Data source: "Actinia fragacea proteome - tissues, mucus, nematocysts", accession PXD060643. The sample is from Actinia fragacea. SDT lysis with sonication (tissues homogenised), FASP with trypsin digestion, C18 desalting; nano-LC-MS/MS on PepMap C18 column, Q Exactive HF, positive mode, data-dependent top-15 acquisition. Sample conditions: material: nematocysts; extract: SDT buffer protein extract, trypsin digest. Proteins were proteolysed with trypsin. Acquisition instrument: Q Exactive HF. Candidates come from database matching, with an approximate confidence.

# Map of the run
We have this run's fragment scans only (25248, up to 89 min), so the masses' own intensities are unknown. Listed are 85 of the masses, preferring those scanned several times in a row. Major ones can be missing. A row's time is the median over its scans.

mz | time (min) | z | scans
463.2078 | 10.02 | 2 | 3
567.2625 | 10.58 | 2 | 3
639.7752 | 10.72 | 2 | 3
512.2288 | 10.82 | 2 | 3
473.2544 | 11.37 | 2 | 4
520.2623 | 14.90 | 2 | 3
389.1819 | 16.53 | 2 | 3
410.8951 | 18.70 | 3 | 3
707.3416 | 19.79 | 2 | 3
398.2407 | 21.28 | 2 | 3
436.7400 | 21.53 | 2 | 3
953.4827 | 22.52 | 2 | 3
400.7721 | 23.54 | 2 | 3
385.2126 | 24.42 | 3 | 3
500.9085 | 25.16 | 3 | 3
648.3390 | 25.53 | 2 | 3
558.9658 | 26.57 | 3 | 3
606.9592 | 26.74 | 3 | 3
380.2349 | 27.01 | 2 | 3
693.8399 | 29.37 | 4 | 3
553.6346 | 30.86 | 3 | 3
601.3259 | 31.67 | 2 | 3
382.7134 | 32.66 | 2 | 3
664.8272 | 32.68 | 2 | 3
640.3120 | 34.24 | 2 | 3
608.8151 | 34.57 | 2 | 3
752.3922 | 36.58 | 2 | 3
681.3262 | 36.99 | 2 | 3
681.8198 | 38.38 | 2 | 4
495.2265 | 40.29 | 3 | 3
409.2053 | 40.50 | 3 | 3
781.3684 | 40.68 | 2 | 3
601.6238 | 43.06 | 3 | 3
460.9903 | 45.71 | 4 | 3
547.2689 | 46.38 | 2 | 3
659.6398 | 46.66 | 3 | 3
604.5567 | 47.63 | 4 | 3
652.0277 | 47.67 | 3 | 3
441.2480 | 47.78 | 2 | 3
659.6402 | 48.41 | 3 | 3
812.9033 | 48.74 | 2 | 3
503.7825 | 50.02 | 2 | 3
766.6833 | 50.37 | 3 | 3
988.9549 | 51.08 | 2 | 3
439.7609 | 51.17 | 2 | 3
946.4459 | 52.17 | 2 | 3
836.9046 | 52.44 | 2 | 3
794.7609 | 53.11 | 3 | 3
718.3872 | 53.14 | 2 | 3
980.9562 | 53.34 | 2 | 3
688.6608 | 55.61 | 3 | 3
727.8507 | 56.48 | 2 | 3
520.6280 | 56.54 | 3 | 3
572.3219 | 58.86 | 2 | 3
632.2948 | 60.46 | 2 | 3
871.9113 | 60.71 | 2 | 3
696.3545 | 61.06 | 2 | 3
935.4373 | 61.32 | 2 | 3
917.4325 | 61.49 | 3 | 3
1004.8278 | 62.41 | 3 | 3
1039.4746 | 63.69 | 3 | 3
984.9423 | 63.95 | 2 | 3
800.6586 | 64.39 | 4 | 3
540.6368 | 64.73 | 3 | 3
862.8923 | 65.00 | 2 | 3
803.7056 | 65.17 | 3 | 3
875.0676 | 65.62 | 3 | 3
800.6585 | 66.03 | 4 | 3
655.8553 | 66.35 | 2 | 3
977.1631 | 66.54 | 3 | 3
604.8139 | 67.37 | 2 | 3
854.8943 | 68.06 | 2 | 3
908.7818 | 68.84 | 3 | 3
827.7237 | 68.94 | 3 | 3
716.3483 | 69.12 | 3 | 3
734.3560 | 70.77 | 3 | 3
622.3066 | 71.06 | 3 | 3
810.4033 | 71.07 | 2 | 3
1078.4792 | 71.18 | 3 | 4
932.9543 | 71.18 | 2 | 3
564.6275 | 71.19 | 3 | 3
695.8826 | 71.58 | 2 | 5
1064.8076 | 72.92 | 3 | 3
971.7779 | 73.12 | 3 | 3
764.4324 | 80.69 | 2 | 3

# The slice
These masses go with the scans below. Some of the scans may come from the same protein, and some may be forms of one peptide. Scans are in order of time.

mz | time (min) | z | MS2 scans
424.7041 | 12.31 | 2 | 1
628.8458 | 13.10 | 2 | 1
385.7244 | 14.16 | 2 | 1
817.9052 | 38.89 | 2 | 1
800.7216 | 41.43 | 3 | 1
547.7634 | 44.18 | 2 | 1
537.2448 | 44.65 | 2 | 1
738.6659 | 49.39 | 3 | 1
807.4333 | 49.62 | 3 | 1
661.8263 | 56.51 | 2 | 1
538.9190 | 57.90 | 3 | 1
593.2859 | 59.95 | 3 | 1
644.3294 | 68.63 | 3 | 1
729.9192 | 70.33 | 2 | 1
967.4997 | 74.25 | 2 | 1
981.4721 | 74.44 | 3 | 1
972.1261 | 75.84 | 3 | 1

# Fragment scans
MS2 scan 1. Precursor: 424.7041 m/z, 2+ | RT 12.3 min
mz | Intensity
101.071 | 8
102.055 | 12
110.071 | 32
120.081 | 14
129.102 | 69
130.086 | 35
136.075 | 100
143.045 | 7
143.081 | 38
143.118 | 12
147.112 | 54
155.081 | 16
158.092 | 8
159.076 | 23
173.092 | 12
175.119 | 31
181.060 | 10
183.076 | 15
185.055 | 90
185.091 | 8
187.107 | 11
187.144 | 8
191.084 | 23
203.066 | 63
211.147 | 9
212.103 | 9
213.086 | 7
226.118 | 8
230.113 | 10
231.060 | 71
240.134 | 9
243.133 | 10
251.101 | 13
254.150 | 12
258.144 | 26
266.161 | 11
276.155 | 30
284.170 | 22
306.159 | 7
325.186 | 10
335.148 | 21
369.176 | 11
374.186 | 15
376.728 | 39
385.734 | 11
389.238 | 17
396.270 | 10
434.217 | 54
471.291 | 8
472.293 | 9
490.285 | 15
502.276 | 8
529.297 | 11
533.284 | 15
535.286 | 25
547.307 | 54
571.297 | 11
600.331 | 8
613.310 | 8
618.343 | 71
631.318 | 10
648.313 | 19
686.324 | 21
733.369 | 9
Peak labels:
147.112: y(1) +K
276.155: y(2) +E
389.238: y(3) +L
490.285: y(4) +T
547.307: y(5) +G
618.343: y(6) +A
733.369: y(7) +D
231.060: b(2) +DD
129.102: y(1)-18
130.086: y(1)-17
258.144: y(2)-18
529.297: y(5)-18
600.331: y(6)-18
203.066: a(2)
212.103: internal AGT-18
230.113: internal AGT
102.055: Imm-E
Call: DDAGTLEK, 99%

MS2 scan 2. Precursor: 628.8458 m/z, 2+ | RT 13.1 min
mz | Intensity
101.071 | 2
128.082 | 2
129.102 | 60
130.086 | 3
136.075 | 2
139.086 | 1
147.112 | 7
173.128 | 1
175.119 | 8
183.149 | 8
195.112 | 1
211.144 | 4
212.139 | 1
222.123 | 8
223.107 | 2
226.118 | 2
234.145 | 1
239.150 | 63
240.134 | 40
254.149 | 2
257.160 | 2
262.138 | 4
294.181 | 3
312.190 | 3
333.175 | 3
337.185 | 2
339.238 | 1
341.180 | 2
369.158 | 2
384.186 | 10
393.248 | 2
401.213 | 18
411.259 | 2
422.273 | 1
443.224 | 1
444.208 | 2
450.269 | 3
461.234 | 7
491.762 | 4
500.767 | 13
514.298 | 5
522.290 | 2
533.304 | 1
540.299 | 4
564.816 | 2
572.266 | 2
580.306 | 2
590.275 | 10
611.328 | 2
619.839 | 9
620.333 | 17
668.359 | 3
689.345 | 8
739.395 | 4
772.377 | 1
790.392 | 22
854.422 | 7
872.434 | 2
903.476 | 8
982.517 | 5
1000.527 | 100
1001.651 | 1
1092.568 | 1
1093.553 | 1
Peak labels:
147.112: y(1) +K
262.138: y(2) +D
333.175: y(3) +A
461.234: y(4) +Q
590.275: y(5) +E
689.345: y(6) +V
790.392: y(7) +T
903.476: y(8) +L
1000.527: y(9) +P
500.767: y(9)^2+
564.816: y(10)^2+ +K
257.160: b(2) +QK
129.102: y(1)-18
130.086: y(1)-17
443.224: y(4)-18
444.208: y(4)-17
572.266: y(5)-18
772.377: y(7)-18
982.517: y(9)-18
491.762: y(9)-18^2+
239.150: b(2)-18
240.134: b(2)-17
337.185: b(3)-17
450.269: b(4)-17
1092.568: b(10)-18
1093.553: b(10)-17
101.071: a(1)
619.839: precursor-18^2+
620.333: precursor-17^2+
183.149: internal PL-28
211.144: internal PL
294.181: internal PLT-18
312.190: internal PLT
339.238: internal KPL
411.259: internal PLTV
540.299: internal PLTVE
668.359: internal PLTVEQ
Call: QKPLTVEQADK, 99%

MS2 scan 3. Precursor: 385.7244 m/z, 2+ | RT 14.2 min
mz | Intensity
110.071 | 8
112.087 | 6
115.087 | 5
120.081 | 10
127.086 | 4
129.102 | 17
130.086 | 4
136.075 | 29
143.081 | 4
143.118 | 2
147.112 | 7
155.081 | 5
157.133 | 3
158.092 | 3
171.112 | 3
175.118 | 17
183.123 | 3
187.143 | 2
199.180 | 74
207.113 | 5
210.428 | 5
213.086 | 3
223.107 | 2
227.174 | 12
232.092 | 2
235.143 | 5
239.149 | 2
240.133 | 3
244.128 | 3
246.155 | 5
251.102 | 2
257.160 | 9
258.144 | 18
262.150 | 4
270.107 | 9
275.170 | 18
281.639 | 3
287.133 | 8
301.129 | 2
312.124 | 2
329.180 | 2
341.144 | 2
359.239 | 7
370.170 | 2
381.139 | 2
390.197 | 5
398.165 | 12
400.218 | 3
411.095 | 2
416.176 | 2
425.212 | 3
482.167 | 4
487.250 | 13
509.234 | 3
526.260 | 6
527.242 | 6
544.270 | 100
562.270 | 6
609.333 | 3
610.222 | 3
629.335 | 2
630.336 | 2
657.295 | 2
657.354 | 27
Peak labels:
147.112: y(1) +K
275.170: y(2) +Q
390.197: y(3) +D
487.250: y(4) +P
244.128: y(4)^2+
544.270: y(5) +G
657.354: y(6) +I
329.180: y(6)^2+
227.174: b(2) +II
129.102: y(1)-18
130.086: y(1)-17
257.160: y(2)-18
258.144: y(2)-17
526.260: y(5)-18
527.242: y(5)-17
199.180: a(2)
127.086: internal GP-28
143.118: internal IG-28
155.081: internal GP
171.112: internal IG
213.086: internal PD
270.107: internal GPD
341.144: internal PDQ
398.165: internal GPDQ
Call: IIGPDQK, 98%

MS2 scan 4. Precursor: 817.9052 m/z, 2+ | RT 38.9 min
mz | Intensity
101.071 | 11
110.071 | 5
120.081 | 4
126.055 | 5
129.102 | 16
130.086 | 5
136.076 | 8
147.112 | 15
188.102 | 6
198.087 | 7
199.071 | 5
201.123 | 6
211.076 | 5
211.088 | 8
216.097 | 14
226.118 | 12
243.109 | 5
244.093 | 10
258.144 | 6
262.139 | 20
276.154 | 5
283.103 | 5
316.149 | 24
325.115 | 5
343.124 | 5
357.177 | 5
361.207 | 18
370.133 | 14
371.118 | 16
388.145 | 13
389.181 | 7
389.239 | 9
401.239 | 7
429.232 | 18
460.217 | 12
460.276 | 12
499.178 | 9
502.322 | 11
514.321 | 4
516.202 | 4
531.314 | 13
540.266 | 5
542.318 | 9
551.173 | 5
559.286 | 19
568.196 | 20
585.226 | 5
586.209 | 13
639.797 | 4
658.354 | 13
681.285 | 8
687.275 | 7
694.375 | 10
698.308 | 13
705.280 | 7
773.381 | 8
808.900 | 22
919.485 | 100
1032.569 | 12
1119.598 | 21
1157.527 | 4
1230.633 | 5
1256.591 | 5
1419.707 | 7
Peak labels:
147.112: y(1) +K
262.139: y(2) +D
361.207: y(3) +V
460.276: y(4) +V
531.314: y(5) +A
694.375: y(6) +Y
919.485: y(8) +PQ
1032.569: y(9) +L
1119.598: y(10) +S
1419.707: y(13) +GDQ
216.097: b(2) +QS
388.145: b(4) +GD
516.202: b(5) +Q
129.102: y(1)-18
130.086: y(1)-17
1230.633: y(11)-17
198.087: b(2)-18
199.071: b(2)-17
370.133: b(4)-18
371.118: b(4)-17
499.178: b(5)-17
585.226: b(6)-18
586.209: b(6)-17
698.308: b(7)-18
1157.527: b(11)-18
1256.591: b(12)-18
101.071: a(1)
188.102: a(2)
808.900: precursor-18^2+
201.123: internal SL
226.118: internal PQ
244.093: internal DQ
389.181: internal PQY
460.217: internal PQYA
559.286: internal PQYAV
658.354: internal PQYAVV
136.076: Imm-Y
Call: QSGDQSLPQYAVVDK, 99%

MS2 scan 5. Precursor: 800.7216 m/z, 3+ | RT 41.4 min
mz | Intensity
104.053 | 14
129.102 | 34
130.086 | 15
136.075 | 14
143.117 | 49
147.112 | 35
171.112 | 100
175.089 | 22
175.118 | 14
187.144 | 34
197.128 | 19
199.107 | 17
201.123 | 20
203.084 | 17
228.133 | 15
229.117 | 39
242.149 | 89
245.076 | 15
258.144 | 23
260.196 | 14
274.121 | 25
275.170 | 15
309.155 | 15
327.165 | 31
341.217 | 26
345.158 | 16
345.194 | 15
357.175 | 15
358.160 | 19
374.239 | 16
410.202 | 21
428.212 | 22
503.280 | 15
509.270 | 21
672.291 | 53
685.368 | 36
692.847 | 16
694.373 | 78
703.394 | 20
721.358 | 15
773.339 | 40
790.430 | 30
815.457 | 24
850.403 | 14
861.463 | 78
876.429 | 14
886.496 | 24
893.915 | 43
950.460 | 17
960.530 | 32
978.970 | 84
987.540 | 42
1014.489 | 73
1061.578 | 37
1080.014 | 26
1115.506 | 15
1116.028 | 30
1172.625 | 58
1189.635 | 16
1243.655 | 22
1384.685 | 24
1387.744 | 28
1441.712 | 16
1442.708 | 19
Peak labels:
147.112: y(1) +K
275.170: y(2) +Q
876.429: y(7)
1384.685: y(12)
692.847: y(12)^2+
1441.712: y(13) +G
721.358: y(13)^2+
850.403: y(15)^2+ +EE
893.915: y(16)^2+ +S
950.460: y(17)^2+ +L
978.970: y(18)^2+ +G
1014.489: y(19)^2+ +A
1080.014: y(20)^2+ +M
171.112: b(2) +VA
242.149: b(3) +A
129.102: y(1)-18
130.086: y(1)-17
258.144: y(2)-17
143.117: a(2)
274.121: internal AAM
345.158: internal AAMA
509.270: internal PPKAD
104.053: Imm-M
1442.708: y(13) iso1
Call: VAAMAGLSEEGPPKADTEEELQK, 99%
Probably co-isolated: LDEAGGATAAQLELNK/2 at m/z 800.91, with b(2) 229.117, b(3) 358.160, y(3) 374.239, y(4) 503.280, y(7) 815.457, y(8) 886.496, y(9) 987.540, y(12) 1172.625, y(13) 1243.655

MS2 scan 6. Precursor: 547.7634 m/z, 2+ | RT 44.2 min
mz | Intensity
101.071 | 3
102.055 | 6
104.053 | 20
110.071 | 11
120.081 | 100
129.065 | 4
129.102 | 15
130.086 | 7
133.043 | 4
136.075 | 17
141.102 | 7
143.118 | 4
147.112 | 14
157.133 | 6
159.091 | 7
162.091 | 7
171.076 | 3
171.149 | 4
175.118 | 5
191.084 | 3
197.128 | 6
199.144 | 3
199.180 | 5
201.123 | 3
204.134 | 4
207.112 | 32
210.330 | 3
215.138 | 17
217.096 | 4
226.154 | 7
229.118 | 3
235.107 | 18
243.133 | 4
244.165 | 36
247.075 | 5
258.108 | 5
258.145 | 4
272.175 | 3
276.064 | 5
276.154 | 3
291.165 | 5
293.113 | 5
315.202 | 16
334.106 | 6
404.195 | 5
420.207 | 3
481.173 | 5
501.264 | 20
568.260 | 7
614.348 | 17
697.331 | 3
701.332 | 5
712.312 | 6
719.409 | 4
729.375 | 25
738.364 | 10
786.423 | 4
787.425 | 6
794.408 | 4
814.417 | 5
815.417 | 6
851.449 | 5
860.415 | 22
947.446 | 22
Peak labels:
147.112: y(1) +K
244.165: y(2) +P
315.202: y(3) +A
501.264: y(5) +GE
614.348: y(6) +I
729.375: y(7) +D
860.415: y(8) +M
947.446: y(9) +S
235.107: b(2) +FS
481.173: b(4) +MD
129.102: y(1)-18
130.086: y(1)-17
226.154: y(2)-18
217.096: b(2)-18
207.112: a(2)
201.123: internal DI-28
229.118: internal DI
247.075: internal MD
258.108: internal GEA
334.106: internal SMD
102.055: Imm-E
104.053: Imm-M
120.081: Imm-F
Call: FSMDIGEAPK, 99%

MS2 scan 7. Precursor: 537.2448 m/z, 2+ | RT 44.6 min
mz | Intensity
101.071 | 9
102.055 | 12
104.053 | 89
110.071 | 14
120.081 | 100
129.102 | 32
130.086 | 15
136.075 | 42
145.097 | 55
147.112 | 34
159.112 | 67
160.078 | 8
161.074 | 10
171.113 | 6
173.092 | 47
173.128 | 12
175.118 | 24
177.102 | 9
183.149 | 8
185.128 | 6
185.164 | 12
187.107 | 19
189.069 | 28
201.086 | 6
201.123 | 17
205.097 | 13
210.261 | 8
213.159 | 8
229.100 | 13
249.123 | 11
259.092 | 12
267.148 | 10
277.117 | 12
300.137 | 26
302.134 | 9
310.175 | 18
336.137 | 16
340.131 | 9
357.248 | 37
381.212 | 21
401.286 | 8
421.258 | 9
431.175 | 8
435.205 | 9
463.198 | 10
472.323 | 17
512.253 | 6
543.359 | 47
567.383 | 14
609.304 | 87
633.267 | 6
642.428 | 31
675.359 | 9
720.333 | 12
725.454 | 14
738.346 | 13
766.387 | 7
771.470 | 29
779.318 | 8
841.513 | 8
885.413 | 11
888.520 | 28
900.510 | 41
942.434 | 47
Peak labels:
147.112: y(1) +K
310.175: y(2) +Y
381.212: y(3) +A
512.253: y(4) +M
609.304: y(5) +P
738.346: y(6) +E
885.413: y(7) +F
942.434: y(8) +G
189.069: b(2) +MG
336.137: b(3) +F
129.102: y(1)-18
130.086: y(1)-17
720.333: y(6)-18
161.074: a(2)
300.137: internal PMA
463.198: internal PMAY
102.055: Imm-E
104.053: Imm-M
120.081: Imm-F
136.075: Imm-Y
Call: MGFEPMAYK, 99%
Probably co-isolated: SVYGTPIPLK/2 at m/z 537.81, with b(2) 187.107, y(3) 357.248, y(5) 567.383, y(7) 725.454, y(8) 888.520

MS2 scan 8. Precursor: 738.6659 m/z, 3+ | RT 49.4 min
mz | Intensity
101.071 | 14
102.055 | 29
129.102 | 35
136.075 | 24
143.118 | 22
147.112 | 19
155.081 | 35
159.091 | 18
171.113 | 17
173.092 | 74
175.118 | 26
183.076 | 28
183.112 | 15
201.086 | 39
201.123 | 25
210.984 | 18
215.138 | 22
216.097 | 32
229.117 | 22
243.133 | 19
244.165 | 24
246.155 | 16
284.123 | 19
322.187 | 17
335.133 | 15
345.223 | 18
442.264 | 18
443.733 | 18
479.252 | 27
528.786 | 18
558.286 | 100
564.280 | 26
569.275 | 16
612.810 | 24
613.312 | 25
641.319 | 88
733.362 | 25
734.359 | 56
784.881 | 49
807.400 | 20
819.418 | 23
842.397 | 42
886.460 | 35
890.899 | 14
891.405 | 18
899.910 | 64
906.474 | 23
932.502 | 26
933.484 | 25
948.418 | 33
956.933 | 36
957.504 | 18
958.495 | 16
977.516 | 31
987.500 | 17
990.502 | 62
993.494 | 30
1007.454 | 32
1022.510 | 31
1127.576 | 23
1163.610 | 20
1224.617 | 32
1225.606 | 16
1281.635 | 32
Peak labels:
175.118: y(1) +R
246.155: y(2) +A
345.223: y(3) +V
733.362: y(6) +MQE
933.484: y(8) +SL
990.502: y(9) +G
564.280: y(10)^2+ +H
1224.617: y(11) +P
612.810: y(11)^2+
1281.635: y(12) +G
641.319: y(12)^2+
734.359: y(13)^2+ +W
784.881: y(14)^2+ +T
842.397: y(15)^2+ +D
899.910: y(16)^2+ +D
956.933: y(17)^2+ +N
1007.454: y(18)^2+ +T
201.086: b(2) +EA
890.899: y(16)-18^2+
891.405: y(16)-17^2+
948.418: y(17)-17^2+
183.076: b(2)-18
284.123: b(3)-18
102.055: a(1)
173.092: a(2)
143.118: internal VA-28
155.081: internal GP
171.113: internal VA
183.112: internal SL-18
201.123: internal SL
216.097: internal TN
229.117: internal EV
101.071: Imm-Q
159.091: Imm-W
613.312: y(11)^2+ iso1
Call: EATNDDTWGPHGSLMQEVAR, 99%

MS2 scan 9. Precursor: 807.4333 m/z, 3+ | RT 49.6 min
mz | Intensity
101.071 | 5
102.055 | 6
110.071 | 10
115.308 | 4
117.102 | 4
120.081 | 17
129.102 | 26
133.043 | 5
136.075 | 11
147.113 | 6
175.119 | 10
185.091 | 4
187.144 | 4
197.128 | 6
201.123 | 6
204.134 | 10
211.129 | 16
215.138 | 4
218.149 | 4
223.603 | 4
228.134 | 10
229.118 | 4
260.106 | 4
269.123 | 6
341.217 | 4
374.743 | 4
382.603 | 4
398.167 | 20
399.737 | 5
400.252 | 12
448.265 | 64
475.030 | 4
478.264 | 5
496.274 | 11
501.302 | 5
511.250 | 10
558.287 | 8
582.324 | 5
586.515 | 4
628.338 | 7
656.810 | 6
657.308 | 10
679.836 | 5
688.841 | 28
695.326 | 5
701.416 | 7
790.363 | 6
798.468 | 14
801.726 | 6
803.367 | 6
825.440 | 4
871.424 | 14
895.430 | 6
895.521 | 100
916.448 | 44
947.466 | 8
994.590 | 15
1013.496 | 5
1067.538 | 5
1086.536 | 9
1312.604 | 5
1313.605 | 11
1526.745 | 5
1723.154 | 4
Peak labels:
147.113: y(1) +K
204.134: y(2) +G
400.252: y(4) +PV
501.302: y(5) +T
701.416: y(7) +VT
798.468: y(8) +P
399.737: y(8)^2+
895.521: y(9) +P
448.265: y(9)^2+
994.590: y(10) +V
803.367: b(7)
916.448: b(8) +I
1013.496: b(9) +P
1313.605: b(12) +GNE
657.308: b(12)^2+
129.102: y(1)-18
197.128: internal VP
201.123: internal VT
269.123: internal PGN
398.167: internal PGNE
496.274: internal PPVTT
511.250: internal PGNEI
102.055: Imm-E
133.043: Imm-C(cam)
Call: LKESANC[+57.0215]IPGNEIVPPVTTPVGK, 99%

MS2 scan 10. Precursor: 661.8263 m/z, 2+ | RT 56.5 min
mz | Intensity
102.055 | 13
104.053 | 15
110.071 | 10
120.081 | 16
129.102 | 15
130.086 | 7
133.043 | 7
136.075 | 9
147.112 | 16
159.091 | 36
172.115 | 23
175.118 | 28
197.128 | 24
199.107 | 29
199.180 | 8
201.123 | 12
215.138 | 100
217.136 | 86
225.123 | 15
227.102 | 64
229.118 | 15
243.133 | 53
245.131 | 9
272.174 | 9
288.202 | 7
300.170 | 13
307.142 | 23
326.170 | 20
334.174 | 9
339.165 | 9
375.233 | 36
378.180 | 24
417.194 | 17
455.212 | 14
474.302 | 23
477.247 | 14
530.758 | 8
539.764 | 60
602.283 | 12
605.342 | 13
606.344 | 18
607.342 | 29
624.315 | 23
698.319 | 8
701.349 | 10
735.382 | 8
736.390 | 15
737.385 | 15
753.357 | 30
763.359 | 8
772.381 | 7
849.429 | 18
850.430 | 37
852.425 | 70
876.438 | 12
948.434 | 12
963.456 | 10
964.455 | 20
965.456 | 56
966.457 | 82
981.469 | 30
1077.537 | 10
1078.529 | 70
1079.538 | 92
Peak labels:
147.112: y(1) +K
307.142: y(2) +C[+57.0215]
378.180: y(3) +A
477.247: y(4) +V
624.315: y(5) +F
753.357: y(6) +E
852.425: y(7) +V
981.469: y(8) +E
1078.529: y(9) +P
539.764: y(9)^2+
245.131: b(2) +ML
129.102: y(1)-18
130.086: y(1)-17
963.456: y(8)-18
530.758: y(9)-18^2+
217.136: a(2)
326.170: internal PEV
455.212: internal PEVE
602.283: internal PEVEF
701.349: internal PEVEFV
102.055: Imm-E
104.053: Imm-M
120.081: Imm-F
133.043: Imm-C(cam)
1079.538: y(9) iso1
Call: MLPEVEFVAC[+57.0215]K, 99%

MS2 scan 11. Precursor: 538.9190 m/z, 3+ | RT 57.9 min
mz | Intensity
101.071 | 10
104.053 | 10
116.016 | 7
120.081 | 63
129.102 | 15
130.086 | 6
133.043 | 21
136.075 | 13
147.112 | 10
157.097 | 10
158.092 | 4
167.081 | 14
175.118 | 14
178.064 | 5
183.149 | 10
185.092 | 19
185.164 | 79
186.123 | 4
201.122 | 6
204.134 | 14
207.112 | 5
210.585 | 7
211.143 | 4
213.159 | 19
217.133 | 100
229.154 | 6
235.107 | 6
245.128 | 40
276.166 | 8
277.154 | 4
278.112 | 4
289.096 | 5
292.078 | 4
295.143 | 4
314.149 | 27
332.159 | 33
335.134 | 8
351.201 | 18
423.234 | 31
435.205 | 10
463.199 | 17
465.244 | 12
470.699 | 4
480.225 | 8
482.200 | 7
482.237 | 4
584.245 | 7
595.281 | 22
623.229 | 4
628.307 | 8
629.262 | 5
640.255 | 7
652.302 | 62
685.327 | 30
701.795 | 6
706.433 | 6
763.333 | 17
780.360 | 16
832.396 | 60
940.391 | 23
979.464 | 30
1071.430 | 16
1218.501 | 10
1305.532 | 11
Peak labels:
175.118: y(1) +R
276.166: y(2) +T
423.234: y(3) +F
595.281: y(5) +GD
652.302: y(6) +G
780.360: y(7) +Q
940.391: y(8) +C[+57.0215]
470.699: y(8)^2+
1071.430: y(9) +M
1218.501: y(10) +F
1305.532: y(11) +S
701.795: y(12)^2+ +P
213.159: b(2) +VI
158.092: y(1)-17
763.333: y(7)-17
185.164: a(2)
314.149: internal PSF-18
332.159: internal PSF
463.199: internal PSFM
623.229: internal PSFMC[+57.0215]
101.071: Imm-Q
104.053: Imm-M
120.081: Imm-F
133.043: Imm-C(cam)
Call: VIPSFMC[+57.0215]QGGDFTR, 75%

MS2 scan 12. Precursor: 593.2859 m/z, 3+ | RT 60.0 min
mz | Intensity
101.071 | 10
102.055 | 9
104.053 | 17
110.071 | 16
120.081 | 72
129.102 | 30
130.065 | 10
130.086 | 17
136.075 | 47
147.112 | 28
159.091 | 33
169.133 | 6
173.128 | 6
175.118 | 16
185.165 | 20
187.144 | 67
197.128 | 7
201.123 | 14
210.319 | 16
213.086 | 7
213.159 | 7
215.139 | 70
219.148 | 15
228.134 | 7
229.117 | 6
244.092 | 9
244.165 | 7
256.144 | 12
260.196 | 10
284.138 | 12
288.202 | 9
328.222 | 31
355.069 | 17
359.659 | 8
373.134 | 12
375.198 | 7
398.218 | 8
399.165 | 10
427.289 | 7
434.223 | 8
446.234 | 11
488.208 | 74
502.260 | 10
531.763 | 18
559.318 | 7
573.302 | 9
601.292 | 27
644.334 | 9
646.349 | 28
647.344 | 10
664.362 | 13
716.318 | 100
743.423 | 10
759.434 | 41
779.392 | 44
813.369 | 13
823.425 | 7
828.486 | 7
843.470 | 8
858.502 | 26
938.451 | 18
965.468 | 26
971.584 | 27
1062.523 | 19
Peak labels:
147.112: y(1) +K
260.196: y(2) +L
664.362: y(5) +QEF
779.392: y(6) +D
965.468: y(7) +W
1062.523: y(8) +P
531.763: y(8)^2+
488.208: b(4)
601.292: b(5) +I
716.318: b(6) +D
813.369: b(7) +P
129.102: y(1)-18
130.086: y(1)-17
646.349: y(5)-18
647.344: y(5)-17
201.123: internal DI-28
213.086: internal DP
229.117: internal DI
244.092: internal DQ
256.144: internal PW-28
284.138: internal PW
373.134: internal DQE
399.165: internal DPW
101.071: Imm-Q
102.055: Imm-E
120.081: Imm-F
159.091: Imm-W
Call: RTDDIDPWDQEFLK, 99%
Probably co-isolated: TLLVLSLANNK/2 at m/z 593.36, with b(2) 215.139, b(3) 328.222, y(3) 375.198, b(4) 427.289, y(4) 446.234, y(5) 559.318, y(7) 759.434, y(8) 858.502, y(9) 971.584

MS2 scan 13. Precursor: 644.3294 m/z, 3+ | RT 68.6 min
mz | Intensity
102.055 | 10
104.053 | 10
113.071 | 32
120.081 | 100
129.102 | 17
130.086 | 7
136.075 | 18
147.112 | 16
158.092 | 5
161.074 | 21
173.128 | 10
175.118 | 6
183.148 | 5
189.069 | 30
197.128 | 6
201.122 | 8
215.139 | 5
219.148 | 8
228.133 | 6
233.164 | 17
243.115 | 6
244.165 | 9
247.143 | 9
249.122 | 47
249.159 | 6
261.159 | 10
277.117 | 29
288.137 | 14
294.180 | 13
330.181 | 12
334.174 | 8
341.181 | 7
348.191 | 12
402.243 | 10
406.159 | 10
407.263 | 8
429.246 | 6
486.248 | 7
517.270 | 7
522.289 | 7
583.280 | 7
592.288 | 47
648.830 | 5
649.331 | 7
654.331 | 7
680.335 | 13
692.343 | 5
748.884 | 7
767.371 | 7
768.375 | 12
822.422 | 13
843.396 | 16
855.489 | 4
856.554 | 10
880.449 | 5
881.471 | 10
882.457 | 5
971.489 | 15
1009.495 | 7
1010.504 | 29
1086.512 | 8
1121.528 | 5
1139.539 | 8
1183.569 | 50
Peak labels:
175.118: y(1) +R
402.243: y(3) +NL
517.270: y(4) +D
680.335: y(5) +Y
843.396: y(6) +Y
971.489: y(7) +K
486.248: y(7)^2+
1086.512: y(8) +D
1183.569: y(9) +P
592.288: y(9)^2+
648.830: y(10)^2+ +I
692.343: y(11)^2+ +S
748.884: y(12)^2+ +L
822.422: y(13)^2+ +F
189.069: b(2) +GM
288.137: b(3) +V
158.092: y(1)-17
583.280: y(9)-18^2+
161.074: a(2)
173.128: internal LS-28
201.122: internal LS
219.148: internal VF-28
228.133: internal NL
233.164: internal FL-28
247.143: internal VF
261.159: internal FL
330.181: internal FLS-18
341.181: internal PDK
348.191: internal FLS
104.053: Imm-M
120.081: Imm-F
136.075: Imm-Y
649.331: y(10)^2+ iso1
Call: GMVFLSIPDKYYDNLR, 99%
Probably co-isolated: FEELNMDLFK/2 at m/z 643.31, with y(1) 147.112, b(2) 277.117, y(2) 294.180, b(3) 406.159, y(3) 407.263, y(4) 522.289, y(6) 767.371, y(8) 1009.495

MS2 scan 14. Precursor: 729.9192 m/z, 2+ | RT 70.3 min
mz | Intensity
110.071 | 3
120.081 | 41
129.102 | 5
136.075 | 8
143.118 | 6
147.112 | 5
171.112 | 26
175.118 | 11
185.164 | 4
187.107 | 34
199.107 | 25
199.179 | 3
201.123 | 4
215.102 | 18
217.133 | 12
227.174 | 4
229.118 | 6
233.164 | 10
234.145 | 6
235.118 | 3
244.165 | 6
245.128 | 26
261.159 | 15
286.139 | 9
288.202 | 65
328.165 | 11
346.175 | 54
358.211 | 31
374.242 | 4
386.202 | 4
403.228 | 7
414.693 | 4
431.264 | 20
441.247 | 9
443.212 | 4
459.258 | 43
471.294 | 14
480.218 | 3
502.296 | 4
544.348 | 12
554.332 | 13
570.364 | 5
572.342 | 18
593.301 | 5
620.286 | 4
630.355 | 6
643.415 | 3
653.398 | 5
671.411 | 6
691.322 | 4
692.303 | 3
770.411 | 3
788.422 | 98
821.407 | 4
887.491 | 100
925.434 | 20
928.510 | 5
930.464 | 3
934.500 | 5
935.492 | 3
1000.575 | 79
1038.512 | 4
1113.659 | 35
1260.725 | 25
Peak labels:
175.118: y(1) +R
288.202: y(2) +L
403.228: y(3) +D
502.296: y(4) +V
630.355: y(5) +Q
788.422: y(7) +GT
887.491: y(8) +V
1000.575: y(9) +L
1113.659: y(10) +L
1260.725: y(11) +F
199.107: b(2) +TP
346.175: b(3) +F
459.258: b(4) +L
572.342: b(5) +L
671.411: b(6) +V
386.202: y(3)-17
770.411: y(7)-18
328.165: b(3)-18
441.247: b(4)-18
554.332: b(5)-18
653.398: b(6)-18
171.112: a(2)
431.264: a(4)
544.348: a(5)
643.415: a(6)
187.107: internal VD-28
199.179: internal LL-28
201.123: internal DL-28
215.102: internal VD
217.133: internal PF-28
227.174: internal LL
229.118: internal DL
233.164: internal FL-28
245.128: internal PF
261.159: internal FL
358.211: internal PFL
374.242: internal FLL
471.294: internal PFLL
570.364: internal PFLLV
120.081: Imm-F
Call: TPFLLVGTQVDLR, 99%

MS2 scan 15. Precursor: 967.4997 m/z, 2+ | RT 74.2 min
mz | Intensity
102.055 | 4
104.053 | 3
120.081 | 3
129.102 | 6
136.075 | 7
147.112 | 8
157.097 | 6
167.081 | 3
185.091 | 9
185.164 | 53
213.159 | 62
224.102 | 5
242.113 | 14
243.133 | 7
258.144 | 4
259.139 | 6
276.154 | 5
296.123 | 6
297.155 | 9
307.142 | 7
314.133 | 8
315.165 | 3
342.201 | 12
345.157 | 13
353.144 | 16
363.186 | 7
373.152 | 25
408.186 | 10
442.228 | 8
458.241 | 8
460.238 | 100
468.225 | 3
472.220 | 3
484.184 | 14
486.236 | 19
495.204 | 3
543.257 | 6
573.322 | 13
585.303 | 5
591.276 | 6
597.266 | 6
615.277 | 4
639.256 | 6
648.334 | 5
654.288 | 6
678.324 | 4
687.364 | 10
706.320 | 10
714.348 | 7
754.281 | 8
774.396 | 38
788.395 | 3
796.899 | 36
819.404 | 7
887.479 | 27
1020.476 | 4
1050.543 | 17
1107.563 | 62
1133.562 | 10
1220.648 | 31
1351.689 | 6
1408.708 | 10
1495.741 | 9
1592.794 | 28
Peak labels: none
Call: unknown

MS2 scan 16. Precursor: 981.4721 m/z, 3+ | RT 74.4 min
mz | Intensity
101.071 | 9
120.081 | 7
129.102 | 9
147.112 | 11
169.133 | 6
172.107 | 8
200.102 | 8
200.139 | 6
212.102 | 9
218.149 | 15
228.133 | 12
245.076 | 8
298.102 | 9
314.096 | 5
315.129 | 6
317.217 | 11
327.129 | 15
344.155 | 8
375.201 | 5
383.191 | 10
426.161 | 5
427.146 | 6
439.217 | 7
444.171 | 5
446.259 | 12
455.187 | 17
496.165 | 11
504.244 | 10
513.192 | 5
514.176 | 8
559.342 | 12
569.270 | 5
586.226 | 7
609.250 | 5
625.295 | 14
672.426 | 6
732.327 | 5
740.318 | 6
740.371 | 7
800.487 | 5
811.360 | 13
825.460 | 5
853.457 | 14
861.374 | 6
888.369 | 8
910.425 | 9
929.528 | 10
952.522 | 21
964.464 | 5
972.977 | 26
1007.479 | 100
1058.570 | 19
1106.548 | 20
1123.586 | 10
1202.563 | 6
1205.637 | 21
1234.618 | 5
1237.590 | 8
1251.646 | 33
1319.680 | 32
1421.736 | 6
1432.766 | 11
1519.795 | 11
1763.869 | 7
Peak labels:
147.112: y(1) +K
439.217: y(3) +YE
625.295: y(4) +W
740.318: y(5) +D
811.360: y(6) +A
910.425: y(7) +V
1007.479: y(8) +P
504.244: y(8)^2+
1106.548: y(9) +V
1237.590: y(10) +M
228.133: b(2) +LN
375.201: b(3) +F
740.371: b(6) +IDH
853.457: b(7) +I
952.522: b(8) +V
1123.586: b(10) +GN
1251.646: b(11) +Q
129.102: y(1)-18
732.327: y(12)-17^2+
1234.618: b(11)-17
200.139: a(2)
825.460: a(7)
212.102: internal PN
327.129: internal PND
383.191: internal PVAD
455.187: internal QPND
569.270: internal PVADW
586.226: internal PNDQM
101.071: Imm-Q
120.081: Imm-F
Call: LNFIDHIVGNQPNDQMVPVADWYEK, 99%

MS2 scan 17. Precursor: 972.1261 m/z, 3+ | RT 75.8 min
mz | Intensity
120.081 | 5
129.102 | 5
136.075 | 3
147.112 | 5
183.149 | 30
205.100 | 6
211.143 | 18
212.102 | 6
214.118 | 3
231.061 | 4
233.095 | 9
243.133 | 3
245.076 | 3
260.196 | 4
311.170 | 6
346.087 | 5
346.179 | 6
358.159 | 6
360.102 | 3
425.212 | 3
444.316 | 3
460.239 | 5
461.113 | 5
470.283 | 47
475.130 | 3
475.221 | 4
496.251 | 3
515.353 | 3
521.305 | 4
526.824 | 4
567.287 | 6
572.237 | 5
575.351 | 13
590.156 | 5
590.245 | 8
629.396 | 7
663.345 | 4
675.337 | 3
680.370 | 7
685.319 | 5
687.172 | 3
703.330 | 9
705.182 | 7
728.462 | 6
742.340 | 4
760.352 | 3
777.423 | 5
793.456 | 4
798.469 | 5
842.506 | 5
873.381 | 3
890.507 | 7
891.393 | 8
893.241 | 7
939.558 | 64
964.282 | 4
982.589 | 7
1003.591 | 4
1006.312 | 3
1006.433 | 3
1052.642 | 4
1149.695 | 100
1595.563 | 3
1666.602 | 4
Peak labels:
147.112: y(1) +K
260.196: y(2) +L
444.316: y(4) +AI
515.353: y(5) +A
629.396: y(6) +N
728.462: y(7) +V
842.506: y(8) +N
939.558: y(9) +P
470.283: y(9)^2+
1052.642: y(10) +L
526.824: y(10)^2+
1149.695: y(11) +P
575.351: y(11)^2+
233.095: b(2) +TM
346.179: b(3) +L
475.221: b(4) +E
590.245: b(5) +D
703.330: b(6) +L
760.352: b(7) +G
891.393: b(8) +M
1595.563: b(14)
1666.602: b(15) +A
129.102: y(1)-18
572.237: b(5)-18
685.319: b(6)-18
742.340: b(7)-18
873.381: b(8)-18
205.100: a(2)
675.337: a(6)
183.149: internal PL-28
211.143: internal PL
212.102: internal PN
214.118: internal NV
231.061: internal DD
243.133: internal LE
245.076: internal ED
311.170: internal PNV
346.087: internal DDD
358.159: internal LED
360.102: internal DED
425.212: internal PNVN
461.113: internal DDDD
475.130: internal DEDD
496.251: internal PNVNA
521.305: internal PLPNV
567.287: internal PNVNAA
Call: TMLEDLGMDEDDDDAVPLPNVNAAILK, 99%

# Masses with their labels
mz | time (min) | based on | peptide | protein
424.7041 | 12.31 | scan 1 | DDAGTLEK | Cdc42 homolog (A0A6P8IQH7)
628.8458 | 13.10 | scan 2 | QKPLTVEQADK | Cdc42 homolog (A0A6P8IQH7)
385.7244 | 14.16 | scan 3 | IIGPDQK | Transmembrane emp24 domain-containing protein (A0A6P8J5A1)
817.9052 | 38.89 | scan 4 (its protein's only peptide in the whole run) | QSGDQSLPQYAVVDK | Uncharacterized protein LOC116304196 (A0A6P8IS77) (rests on one peptide)
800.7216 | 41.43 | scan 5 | VAAMAGLSEEGPPKADTEEELQK | Coiled-coil domain-containing protein 22 homolog (A0A6P8HHD1)
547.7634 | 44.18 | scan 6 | FSMDIGEAPK | Transmembrane emp24 domain-containing protein (A0A6P8J5A1)
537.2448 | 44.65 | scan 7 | MGFEPMAYK | 4-hydroxyphenylpyruvate dioxygenase (A0A6P8H8F0)
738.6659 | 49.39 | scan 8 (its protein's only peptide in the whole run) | EATNDDTWGPHGSLMQEVAR | Clathrin interactor 1-like isoform X1 (A0A6P8HFZ9) (rests on one peptide)
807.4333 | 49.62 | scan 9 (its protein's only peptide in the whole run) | LKESANC[+57.0215]IPGNEIVPPVTTPVGK | Deaminated glutathione amidase-like (A0A6P8I0L1) (rests on one peptide)
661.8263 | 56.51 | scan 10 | MLPEVEFVAC[+57.0215]K | Uncharacterized methyltransferase-like C25B8.10 isoform X1 (A0A6P8H9Y5)
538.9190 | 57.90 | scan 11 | VIPSFMC[+57.0215]QGGDFTR (uncertain) | -
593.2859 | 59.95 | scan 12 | RTDDIDPWDQEFLK | S-phase kinase-associated protein 1 (A0A6P8I1V0)
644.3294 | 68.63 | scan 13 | GMVFLSIPDKYYDNLR | 4-hydroxyphenylpyruvate dioxygenase (A0A6P8H8F0)
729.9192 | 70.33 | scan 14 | TPFLLVGTQVDLR | Cdc42 homolog (A0A6P8IQH7)
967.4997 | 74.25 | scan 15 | unlabelled | -
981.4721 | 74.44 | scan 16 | LNFIDHIVGNQPNDQMVPVADWYEK | 4-hydroxyphenylpyruvate dioxygenase (A0A6P8H8F0)
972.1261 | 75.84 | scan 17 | TMLEDLGMDEDDDDAVPLPNVNAAILK | S-phase kinase-associated protein 1 (A0A6P8I1V0)

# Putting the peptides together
- Scans 1, 2 and 14: 3 peptides of Cdc42 homolog (LOC116303859, A0A6P8IQH7, Actinia tenebrosa). These scans cover residues 108-128 and 134-144 of its 191 residues.
- Scans 3 and 6: 2 peptides of Transmembrane emp24 domain-containing protein (LOC116308544, A0A6P8J5A1, Actinia tenebrosa). These scans cover residues 63-69 and 110-119 of its 203 residues.
- Scans 7, 13 and 16: 3 peptides of 4-hydroxyphenylpyruvate dioxygenase (LOC116288807, A0A6P8H8F0, Actinia tenebrosa). These scans cover residues 712-720, 853-877 and 960-975 of its 1055 residues.
- Scans 12 and 17: 2 peptides of S-phase kinase-associated protein 1 (LOC116297636, A0A6P8I1V0, Actinia tenebrosa). These scans cover residues 29-55 and 80-93 of its 162 residues.